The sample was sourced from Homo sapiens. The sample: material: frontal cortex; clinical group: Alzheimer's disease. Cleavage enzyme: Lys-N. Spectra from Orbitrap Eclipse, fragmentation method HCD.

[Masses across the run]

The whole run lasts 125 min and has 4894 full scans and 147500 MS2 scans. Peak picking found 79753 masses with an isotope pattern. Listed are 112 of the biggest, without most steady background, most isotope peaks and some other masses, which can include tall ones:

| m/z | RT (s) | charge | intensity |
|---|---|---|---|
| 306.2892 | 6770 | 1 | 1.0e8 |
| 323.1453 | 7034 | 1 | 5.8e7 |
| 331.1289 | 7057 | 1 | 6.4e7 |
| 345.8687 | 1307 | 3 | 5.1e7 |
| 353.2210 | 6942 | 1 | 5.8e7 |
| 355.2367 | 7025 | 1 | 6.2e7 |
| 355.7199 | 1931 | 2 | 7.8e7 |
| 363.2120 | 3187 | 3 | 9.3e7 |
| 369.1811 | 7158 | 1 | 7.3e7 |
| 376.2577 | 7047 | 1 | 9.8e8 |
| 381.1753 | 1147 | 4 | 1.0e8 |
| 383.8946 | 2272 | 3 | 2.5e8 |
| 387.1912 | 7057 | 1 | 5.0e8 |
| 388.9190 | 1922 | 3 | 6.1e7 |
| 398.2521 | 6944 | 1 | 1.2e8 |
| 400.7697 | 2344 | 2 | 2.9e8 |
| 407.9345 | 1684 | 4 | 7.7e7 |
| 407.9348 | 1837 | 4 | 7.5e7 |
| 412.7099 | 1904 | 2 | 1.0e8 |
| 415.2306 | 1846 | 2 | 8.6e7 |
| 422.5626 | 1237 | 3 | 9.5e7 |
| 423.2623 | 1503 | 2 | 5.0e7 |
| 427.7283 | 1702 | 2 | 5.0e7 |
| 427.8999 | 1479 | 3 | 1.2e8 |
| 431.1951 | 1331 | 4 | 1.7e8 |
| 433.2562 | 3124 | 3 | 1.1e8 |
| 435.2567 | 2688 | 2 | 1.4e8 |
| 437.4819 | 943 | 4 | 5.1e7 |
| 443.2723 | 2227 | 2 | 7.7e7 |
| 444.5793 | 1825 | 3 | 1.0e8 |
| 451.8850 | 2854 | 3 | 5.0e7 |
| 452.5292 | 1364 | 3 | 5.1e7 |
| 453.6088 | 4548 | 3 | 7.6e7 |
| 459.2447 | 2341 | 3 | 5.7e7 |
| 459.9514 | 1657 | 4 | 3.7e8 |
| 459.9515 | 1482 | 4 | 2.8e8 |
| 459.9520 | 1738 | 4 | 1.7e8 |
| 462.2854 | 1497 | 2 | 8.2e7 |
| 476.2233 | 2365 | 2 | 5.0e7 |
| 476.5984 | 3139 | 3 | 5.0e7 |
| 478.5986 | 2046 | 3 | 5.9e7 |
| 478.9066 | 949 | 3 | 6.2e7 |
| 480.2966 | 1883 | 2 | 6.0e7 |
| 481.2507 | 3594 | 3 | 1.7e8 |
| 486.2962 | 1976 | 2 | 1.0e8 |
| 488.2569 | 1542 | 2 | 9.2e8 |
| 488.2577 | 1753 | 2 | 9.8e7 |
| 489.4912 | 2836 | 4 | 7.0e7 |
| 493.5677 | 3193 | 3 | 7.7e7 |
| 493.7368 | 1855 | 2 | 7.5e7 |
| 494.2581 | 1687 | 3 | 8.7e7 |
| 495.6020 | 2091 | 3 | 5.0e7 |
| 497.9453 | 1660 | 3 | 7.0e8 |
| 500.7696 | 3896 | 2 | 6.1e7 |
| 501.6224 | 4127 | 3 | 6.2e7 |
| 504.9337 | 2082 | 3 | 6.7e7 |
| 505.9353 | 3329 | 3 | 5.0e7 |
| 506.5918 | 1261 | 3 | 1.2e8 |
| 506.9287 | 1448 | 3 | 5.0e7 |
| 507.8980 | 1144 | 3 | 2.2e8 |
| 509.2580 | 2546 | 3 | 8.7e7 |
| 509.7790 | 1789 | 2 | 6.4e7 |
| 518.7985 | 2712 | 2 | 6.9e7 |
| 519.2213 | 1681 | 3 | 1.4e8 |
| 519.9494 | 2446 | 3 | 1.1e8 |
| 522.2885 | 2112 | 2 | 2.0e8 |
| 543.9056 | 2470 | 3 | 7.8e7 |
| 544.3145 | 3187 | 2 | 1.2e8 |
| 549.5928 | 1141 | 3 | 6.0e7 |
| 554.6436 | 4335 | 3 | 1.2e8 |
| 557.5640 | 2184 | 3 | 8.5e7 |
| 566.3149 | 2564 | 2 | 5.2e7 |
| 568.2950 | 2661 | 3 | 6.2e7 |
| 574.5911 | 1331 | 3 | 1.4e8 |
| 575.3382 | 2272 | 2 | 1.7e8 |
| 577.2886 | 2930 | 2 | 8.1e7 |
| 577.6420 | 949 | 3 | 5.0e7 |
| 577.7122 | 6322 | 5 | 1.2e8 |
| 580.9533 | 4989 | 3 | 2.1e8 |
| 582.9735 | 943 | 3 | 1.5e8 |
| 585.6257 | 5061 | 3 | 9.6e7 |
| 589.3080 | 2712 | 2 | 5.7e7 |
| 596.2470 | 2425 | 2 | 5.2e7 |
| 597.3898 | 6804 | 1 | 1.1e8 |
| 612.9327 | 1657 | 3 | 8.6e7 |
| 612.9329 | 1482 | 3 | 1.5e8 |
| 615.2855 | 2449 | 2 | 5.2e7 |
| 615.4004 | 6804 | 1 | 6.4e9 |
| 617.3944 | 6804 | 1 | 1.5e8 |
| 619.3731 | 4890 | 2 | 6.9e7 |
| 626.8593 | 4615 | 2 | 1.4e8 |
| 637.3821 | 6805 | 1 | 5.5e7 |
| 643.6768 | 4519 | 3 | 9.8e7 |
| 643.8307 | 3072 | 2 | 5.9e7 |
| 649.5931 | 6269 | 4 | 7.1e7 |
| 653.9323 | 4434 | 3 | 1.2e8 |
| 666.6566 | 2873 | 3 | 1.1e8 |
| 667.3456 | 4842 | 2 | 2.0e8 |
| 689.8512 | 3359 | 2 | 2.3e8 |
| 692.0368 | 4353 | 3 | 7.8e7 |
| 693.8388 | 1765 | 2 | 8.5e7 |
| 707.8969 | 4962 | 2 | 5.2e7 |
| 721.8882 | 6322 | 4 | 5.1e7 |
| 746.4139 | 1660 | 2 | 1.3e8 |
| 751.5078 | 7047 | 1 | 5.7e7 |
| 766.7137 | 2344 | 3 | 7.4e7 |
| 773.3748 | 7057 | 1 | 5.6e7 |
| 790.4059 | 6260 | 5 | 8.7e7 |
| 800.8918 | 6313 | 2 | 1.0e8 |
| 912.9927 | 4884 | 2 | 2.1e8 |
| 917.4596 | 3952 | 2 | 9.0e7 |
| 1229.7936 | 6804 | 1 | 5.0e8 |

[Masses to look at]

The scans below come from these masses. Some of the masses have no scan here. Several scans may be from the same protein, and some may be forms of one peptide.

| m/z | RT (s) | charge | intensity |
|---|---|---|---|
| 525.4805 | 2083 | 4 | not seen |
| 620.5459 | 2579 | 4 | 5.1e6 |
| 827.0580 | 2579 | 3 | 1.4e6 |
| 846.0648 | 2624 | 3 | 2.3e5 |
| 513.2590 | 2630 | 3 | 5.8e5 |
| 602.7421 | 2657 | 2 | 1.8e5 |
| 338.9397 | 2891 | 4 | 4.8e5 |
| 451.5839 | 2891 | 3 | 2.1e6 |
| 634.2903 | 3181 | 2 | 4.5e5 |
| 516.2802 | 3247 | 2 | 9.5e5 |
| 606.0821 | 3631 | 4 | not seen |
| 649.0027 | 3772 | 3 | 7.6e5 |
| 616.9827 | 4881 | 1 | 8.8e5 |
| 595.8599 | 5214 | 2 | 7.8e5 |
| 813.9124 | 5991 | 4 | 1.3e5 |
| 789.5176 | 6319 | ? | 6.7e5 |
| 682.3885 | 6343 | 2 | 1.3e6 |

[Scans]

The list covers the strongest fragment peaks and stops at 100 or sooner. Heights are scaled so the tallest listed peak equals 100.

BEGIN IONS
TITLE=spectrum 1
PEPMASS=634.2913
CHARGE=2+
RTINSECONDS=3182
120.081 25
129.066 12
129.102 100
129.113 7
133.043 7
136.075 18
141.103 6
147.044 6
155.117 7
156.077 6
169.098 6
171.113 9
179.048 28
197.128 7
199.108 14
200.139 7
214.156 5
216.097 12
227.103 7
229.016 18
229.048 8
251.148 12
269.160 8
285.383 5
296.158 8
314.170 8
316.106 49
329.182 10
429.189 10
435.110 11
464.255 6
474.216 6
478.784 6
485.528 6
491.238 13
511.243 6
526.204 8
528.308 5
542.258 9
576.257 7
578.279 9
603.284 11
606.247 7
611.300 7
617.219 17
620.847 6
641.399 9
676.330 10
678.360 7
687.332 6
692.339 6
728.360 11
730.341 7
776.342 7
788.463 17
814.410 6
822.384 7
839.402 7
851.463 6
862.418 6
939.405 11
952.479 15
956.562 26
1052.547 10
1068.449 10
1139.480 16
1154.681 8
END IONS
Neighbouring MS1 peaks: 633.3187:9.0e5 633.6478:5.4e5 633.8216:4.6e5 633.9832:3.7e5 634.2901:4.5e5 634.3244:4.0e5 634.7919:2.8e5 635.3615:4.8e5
Assigned peaks: 316.11 is y2 | 179.05 is y1 | 120.08 is immonium F | 136.08 is immonium Y | 1139.48 is y9 | 952.48 is b8 | 939.41 is y7 | 429.19 is y3 | 1068.45 is y8 | 329.18 is b3 | 133.04 is immonium C(cam) | 839.40 is b7 | 576.26 is y4 | 776.34 is y6 | 200.14 is b2 | 692.34 is b6
Suggested sequence: KAEYAEFLHC(+57.02) (prob. 0.99)
Source protein: Dynamin-3 (DNM3, Q9UQ16)

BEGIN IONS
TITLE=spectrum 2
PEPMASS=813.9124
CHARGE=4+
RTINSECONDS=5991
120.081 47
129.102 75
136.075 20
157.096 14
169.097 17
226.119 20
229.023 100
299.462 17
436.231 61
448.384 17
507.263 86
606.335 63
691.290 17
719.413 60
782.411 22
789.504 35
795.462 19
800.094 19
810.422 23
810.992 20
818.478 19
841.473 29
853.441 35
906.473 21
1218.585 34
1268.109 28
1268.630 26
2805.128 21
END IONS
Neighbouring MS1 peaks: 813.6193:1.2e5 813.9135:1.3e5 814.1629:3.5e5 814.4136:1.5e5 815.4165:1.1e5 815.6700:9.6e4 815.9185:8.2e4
Assigned peaks: 507.26 is y5 | 129.10 is b2^2+ | 606.34 is y6 | 436.23 is y4 | 719.41 is y7 | 120.08 is immonium F | 853.44 is b15^2+ | 818.48 is y8
Suggested sequence: KKITAFVPNDGC(+57.02)LNFIEENDEVLVAGFGR (prob. 0.90)
Source protein: Small ribosomal subunit protein uS12 (RPS23, P62266)

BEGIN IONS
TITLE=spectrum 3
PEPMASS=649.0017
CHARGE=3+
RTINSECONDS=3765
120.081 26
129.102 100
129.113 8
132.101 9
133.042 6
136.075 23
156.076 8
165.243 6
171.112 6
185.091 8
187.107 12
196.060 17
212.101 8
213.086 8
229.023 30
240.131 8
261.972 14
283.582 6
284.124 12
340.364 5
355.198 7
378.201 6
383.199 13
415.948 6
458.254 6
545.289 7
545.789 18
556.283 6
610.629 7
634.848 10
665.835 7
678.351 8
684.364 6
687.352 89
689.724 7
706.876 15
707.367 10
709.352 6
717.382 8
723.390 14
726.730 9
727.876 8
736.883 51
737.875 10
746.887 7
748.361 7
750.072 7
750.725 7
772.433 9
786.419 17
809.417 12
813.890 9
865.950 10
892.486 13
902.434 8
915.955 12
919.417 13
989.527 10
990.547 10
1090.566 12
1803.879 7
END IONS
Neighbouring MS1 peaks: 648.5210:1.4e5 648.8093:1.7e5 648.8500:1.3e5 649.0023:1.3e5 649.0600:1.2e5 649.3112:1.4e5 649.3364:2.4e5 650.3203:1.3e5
Assigned peaks: 687.35 is b12^2+ | 736.88 is b13^2+ | 120.08 is immonium F | 545.79 is b9^2+ | 786.42 is b14^2+ | 1090.57 is b9 | 284.12 is internal-PAD | 989.53 is b8 | 678.35 is b12-18^2+ | 727.88 is b13-18^2+ | 212.10 is y2-18 | 129.11 is immonium R | 213.09 is y2-17 | 133.04 is immonium C(cam)
Suggested sequence: KLGC(+57.02)RQFVTPADVVSGNP (prob. 0.90)
Source protein: Plastin-3 (PLS3, P13797)

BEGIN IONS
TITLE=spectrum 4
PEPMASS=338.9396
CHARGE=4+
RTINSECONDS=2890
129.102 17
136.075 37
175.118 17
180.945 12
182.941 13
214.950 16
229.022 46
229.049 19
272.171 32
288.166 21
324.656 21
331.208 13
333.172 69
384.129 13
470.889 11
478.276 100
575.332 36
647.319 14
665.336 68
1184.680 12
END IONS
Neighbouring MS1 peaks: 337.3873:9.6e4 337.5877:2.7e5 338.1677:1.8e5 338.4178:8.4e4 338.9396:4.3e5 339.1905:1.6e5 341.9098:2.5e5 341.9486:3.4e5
Assigned peaks: 478.28 is y4 | 333.17 is b7^2+ | 665.34 is b7 | 575.33 is y5 | 288.17 is y5^2+ | 324.66 is b7-17^2+ | 647.32 is b7-18
Suggested sequence: KGHAVGDIPGVRF (prob. 0.90)
Source protein: Small ribosomal subunit protein uS12 (RPS23, P62266)

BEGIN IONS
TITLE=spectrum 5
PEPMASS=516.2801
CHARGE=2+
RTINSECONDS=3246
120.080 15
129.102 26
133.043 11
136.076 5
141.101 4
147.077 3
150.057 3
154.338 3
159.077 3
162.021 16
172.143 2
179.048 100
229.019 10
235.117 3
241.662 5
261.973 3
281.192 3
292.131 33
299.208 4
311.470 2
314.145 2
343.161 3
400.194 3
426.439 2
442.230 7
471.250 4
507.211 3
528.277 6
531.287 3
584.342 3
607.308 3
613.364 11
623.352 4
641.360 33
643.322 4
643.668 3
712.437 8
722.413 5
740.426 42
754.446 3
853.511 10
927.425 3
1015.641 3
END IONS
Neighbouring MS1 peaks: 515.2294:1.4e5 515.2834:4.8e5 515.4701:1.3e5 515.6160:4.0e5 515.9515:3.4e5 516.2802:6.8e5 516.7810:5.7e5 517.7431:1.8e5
Assigned peaks: 179.05 is y1 | 740.43 is b8 | 292.13 is y2 | 641.36 is b7 | 133.04 is immonium C(cam) | 613.36 is a7 | 853.51 is b9 | 712.44 is a8 | 528.28 is b6 | 722.41 is b8-18 | 299.21 is b3 | 623.35 is b7-18 | 471.25 is b5 | 343.16 is internal-AVGD | 281.19 is b3-18 | 172.14 is a2
Suggested sequence: KAVGDGIVLC(+57.02) (prob. 0.99)
Source protein: Plastin-3 (PLS3, P13797)

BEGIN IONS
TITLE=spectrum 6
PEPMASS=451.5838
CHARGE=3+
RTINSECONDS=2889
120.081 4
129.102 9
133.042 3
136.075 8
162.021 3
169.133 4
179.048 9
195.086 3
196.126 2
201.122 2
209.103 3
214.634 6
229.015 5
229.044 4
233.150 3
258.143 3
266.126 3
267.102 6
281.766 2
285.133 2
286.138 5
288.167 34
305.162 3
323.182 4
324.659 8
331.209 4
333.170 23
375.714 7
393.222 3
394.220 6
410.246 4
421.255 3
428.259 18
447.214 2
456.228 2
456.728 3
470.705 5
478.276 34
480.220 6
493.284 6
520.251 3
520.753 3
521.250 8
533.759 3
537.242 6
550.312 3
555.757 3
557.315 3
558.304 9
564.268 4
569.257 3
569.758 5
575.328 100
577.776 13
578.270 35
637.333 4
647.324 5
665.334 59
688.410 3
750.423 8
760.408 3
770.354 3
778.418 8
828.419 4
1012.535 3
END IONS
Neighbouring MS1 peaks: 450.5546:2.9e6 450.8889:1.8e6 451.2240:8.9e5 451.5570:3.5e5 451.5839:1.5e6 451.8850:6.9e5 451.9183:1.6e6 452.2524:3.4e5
The same neutral mass as scan 4, at another charge and at about the same time. Shared peaks include scan 4's b7, b7^2+, y4, y5 and y5^2+.
Assigned peaks: 575.33 is y5 | 665.33 is b7 | 288.17 is y5^2+ | 478.28 is y4 | 333.17 is b7^2+ | 558.30 is y5-17 | 778.42 is b8 | 750.42 is a8 | 324.66 is b7-17^2+ | 394.22 is b4 | 493.28 is b5 | 286.14 is internal-GDI | 647.32 is b7-18 | 120.08 is immonium F | 323.18 is b3 | 410.25 is internal-PGVR | 421.26 is y3 | 209.10 is internal-HA | 266.13 is internal-GHA | 305.16 is y2-17 | 760.41 is b8-18 | 688.41 is y6 | 393.22 is y7-18^2+ | 195.09 is internal-GH | 550.31 is b6
Suggested sequence: KGHAVGDIPGVRF (prob. 0.99)
Source protein: Small ribosomal subunit protein uS12 (RPS23, P62266)

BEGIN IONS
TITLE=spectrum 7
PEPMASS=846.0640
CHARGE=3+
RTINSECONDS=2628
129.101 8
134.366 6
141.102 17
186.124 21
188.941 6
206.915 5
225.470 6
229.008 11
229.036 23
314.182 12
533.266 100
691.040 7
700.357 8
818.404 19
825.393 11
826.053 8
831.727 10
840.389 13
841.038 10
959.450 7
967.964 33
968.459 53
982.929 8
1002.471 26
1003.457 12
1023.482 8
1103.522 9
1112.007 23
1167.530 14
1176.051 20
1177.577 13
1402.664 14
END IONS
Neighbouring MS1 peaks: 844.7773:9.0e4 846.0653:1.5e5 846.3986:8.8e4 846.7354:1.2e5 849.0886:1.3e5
Assigned peaks: 533.27 is y5 | 968.46 is y18^2+ iso1 | 967.96 is y18^2+ | 1002.47 is b17^2+ | 1112.01 is y20^2+ | 818.40 is y15^2+ | 1167.53 is y21-17^2+ | 840.39 is precursor-17^3+ | 314.18 is b2 | 1023.48 is y19-17^2+ | 959.45 is y18-17^2+
Suggested sequence: K(+57.02)QC(+57.02)QPSDTVC(+57.02)ASVRITDPSSSR (prob. 0.25); else (+57.02)-KQC(+57.02)QPSDTVC(+57.02)ASVRITDPSSSR (prob. 0.10)
Source protein: Lymphocyte antigen 6H (LY6H, O94772), if the peptide is right

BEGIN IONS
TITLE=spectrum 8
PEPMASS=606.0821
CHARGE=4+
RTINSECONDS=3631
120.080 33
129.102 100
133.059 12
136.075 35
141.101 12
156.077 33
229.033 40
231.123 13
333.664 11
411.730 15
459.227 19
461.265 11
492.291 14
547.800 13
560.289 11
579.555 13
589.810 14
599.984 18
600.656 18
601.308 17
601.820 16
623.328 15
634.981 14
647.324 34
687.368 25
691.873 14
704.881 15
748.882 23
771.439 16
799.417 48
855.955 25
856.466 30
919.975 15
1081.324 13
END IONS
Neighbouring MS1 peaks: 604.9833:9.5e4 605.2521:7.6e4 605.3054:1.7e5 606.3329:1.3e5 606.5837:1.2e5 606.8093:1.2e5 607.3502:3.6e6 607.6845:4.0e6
Assigned peaks: 799.42 is y13^2+ | 647.32 is y5 | 120.08 is immonium F | 855.96 is y14^2+ | 748.88 is y12^2+ | 601.82 is precursor-17^4+ | 623.33 is y10^2+ | 919.98 is y15^2+ | 691.87 is y11^2+ | 133.06 is y1
Suggested sequence: KVLNQQLTNHIRDTLPNFRN (prob. 0.90)
Source protein: Dynamin-3 (DNM3, Q9UQ16)

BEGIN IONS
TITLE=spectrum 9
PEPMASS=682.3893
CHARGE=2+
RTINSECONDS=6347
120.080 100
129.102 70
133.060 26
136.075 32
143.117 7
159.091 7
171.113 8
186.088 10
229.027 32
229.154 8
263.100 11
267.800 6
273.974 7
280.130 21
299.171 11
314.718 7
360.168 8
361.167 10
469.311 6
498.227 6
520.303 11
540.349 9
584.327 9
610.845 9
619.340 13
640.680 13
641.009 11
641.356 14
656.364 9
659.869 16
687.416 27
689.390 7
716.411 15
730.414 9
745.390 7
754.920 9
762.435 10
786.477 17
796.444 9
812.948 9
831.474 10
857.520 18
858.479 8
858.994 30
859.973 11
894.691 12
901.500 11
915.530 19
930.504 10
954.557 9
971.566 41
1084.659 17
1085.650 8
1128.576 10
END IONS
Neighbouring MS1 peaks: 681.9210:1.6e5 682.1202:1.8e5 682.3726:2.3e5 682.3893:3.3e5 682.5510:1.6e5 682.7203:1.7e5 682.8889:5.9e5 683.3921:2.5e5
Assigned peaks: 120.08 is immonium F | 971.57 is b9 | 687.42 is b6 | 133.06 is y1 | 280.13 is y2 | 857.52 is b8 | 1084.66 is b10 | 786.48 is b7 | 299.17 is internal-NLA | 263.10 is y2-17 | 540.35 is b5 | 469.31 is b4
Suggested sequence: KLNLAFVANLFN (prob. 0.99)
Source protein: Plastin-3 (PLS3, P13797) (or a close relative)

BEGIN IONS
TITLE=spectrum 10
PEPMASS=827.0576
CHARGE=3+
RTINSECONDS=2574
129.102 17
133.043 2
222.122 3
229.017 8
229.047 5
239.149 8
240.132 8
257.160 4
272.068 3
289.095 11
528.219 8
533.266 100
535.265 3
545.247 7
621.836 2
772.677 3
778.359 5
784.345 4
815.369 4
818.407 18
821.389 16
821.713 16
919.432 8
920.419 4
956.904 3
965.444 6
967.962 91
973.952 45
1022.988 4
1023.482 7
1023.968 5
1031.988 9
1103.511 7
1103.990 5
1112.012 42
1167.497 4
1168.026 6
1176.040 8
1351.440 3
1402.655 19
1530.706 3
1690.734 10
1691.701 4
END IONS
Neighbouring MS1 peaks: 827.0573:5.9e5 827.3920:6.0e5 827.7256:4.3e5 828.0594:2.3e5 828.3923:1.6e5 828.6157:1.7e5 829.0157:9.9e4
Assigned peaks: 533.27 is y5 | 967.96 is y18^2+ | 973.95 is b17^2+ | 1112.01 is y20^2+ | 818.41 is y15^2+ | 821.39 is precursor-17^3+ | 289.10 is internal-QC(+57.02) | 1031.99 is y19^2+ | 528.22 is b4-17 | 239.15 is b2-18 | 1176.04 is y21^2+ | 919.43 is y17^2+ | 240.13 is b2-17 | 1023.48 is y19-17^2+ | 545.25 is b4 | 965.44 is b17-17^2+ | 257.16 is b2 | 1022.99 is y19-18^2+ | 133.04 is immonium C(cam)
Suggested sequence: KQC(+57.02)QPSDTVC(+57.02)ASVRITDPSSSR (prob. 0.90)
Source protein: Lymphocyte antigen 6H (LY6H, O94772)

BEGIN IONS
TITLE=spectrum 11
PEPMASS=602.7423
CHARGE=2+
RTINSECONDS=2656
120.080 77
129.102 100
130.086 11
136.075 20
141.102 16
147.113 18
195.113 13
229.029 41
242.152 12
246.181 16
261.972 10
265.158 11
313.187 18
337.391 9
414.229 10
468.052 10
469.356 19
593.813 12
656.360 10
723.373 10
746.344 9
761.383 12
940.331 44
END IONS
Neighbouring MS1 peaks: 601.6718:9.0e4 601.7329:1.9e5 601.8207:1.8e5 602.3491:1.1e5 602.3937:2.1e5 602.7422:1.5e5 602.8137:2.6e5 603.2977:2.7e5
Assigned peaks: 120.08 is immonium F | 940.33 is b8 | 265.16 is y2
Suggested sequence: KMC(+57.02)ASSC(+57.02)DFV (prob. 0.60)
Source protein: Lymphocyte antigen 6H (LY6H, O94772), if the peptide is right

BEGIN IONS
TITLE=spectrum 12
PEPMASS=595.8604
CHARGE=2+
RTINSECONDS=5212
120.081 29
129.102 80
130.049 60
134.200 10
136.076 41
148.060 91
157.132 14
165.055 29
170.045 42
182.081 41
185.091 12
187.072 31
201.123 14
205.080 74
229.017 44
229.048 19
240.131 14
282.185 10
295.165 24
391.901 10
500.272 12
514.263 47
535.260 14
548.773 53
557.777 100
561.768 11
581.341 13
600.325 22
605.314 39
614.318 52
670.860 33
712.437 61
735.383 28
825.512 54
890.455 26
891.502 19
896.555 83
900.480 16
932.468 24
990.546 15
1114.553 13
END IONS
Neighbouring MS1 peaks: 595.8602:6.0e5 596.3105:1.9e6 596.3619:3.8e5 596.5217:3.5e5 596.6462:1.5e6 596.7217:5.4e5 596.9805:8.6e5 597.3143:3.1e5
Assigned peaks: 896.56 is b9 | 712.44 is b7 | 825.51 is b8 | 182.08 is y1 | 136.08 is immonium Y | 295.17 is y2 | 581.34 is b6-18
Suggested sequence: KVANVSLLALY (prob. 0.90)
Source protein: Small ribosomal subunit protein uS12 (RPS23, P62266)

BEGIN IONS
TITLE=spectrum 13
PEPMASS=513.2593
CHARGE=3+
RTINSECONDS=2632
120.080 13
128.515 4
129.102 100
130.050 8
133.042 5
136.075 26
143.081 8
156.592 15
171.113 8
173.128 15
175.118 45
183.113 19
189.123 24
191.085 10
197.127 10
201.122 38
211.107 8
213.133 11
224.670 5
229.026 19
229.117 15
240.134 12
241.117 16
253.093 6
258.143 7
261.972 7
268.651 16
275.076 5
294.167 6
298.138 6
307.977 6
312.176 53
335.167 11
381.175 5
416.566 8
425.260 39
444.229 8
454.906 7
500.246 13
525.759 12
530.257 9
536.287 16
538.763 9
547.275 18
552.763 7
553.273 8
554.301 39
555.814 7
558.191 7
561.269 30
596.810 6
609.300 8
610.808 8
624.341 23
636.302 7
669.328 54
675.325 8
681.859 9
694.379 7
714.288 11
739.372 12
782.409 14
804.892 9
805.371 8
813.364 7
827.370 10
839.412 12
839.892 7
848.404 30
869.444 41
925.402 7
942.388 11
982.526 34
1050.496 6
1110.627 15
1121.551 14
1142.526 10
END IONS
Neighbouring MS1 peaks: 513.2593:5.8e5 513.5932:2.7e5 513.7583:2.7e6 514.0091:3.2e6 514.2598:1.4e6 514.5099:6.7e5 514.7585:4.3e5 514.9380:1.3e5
Assigned peaks: 129.10 is b2^2+ | 869.44 is b7-18 | 561.27 is b9^2+ | 136.08 is immonium Y | 189.12 is y2 | 1121.55 is b9 | 525.76 is b8^2+ | 610.81 is b10^2+ | 444.23 is b7^2+ | 675.33 is b11^2+ | 171.11 is y2-18 | 925.40 is y8 | 552.76 is b9-17^2+ | 1050.50 is b8 | 133.04 is immonium C(cam)
Suggested sequence: KKLENC(+57.02)NYAVELG (prob. 0.75); else KKIENC(+57.02)NYAVELG (prob. 0.25)
Source protein: Plastin-3 (PLS3, P13797) (or a close relative)
Further peaks fit a co-eluting peptide: KEVSMDDHKLSLDELHR, charge 4, m/z 513.76; its peaks: 175.12 is y1 | 258.14 is b2 | 312.18 is y2 | 425.26 is y3 | 554.30 is y4 | 669.33 is y5 | 782.41 is y6 | 982.53 is y8 | 1110.63 is y9

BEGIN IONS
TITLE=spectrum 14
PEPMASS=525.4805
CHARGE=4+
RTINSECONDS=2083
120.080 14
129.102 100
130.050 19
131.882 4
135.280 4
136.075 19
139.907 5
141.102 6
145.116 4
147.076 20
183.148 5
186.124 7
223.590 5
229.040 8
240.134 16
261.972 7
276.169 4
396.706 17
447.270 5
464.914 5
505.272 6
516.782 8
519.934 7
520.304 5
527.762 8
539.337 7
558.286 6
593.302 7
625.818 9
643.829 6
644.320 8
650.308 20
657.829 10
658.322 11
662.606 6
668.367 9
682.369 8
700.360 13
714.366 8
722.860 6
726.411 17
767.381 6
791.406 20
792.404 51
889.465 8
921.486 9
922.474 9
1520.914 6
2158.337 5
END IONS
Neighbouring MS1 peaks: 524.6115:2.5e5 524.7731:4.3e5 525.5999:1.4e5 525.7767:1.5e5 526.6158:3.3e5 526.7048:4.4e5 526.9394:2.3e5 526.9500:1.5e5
Assigned peaks: nothing assigned
Suggested sequence: none found

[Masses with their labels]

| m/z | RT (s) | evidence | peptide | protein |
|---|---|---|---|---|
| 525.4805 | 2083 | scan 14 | not assigned | - |
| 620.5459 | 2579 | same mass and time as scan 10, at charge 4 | KQC(+57.02)QPSDTVC(+57.02)ASVRITDPSSSR | LY6H |
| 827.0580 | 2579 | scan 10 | KQC(+57.02)QPSDTVC(+57.02)ASVRITDPSSSR | LY6H |
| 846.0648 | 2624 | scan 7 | K(+57.02)QC(+57.02)QPSDTVC(+57.02)ASVRITDPSSSR (only a guess) | LY6H, if the peptide is right |
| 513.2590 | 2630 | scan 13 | KKLENC(+57.02)NYAVELG (I or L uncertain) | PLS3 (or a close relative) |
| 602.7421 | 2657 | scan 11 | KMC(+57.02)ASSC(+57.02)DFV (uncertain) | LY6H, if the peptide is right |
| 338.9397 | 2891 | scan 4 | KGHAVGDIPGVRF | RPS23 |
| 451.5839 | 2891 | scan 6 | KGHAVGDIPGVRF | RPS23 |
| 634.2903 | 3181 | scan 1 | KAEYAEFLHC(+57.02) | DNM3 |
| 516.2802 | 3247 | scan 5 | KAVGDGIVLC(+57.02) | PLS3 |
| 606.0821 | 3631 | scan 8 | KVLNQQLTNHIRDTLPNFRN | DNM3 |
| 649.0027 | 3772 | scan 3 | KLGC(+57.02)RQFVTPADVVSGNP | PLS3 |
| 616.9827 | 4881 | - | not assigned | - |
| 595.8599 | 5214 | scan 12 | KVANVSLLALY | RPS23 |
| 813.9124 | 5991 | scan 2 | KKITAFVPNDGC(+57.02)LNFIEENDEVLVAGFGR | RPS23 |
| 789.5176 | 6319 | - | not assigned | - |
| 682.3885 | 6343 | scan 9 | KLNLAFVANLFN | PLS3 (or a close relative) |

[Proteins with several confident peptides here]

- Scans 1 and 8: 2 peptides of Dynamin-3 (DNM3, Q9UQ16). These scans cover residues 77-86 and 279-298 of its 869 residues.
- Scans 2, 4, 6 and 12: 3 peptides of Small ribosomal subunit protein uS12 (RPS23, P62266). These scans cover residues 79-120 and 124-134 of its 143 residues.
- Scans 3, 5, 9 and 13: 4 peptides of Plastin-3 (PLS3, P13797). These scans cover residues 158-167, 346-375 and 458-470 of its 630 residues. 2 of the peptides could also come from a close relative.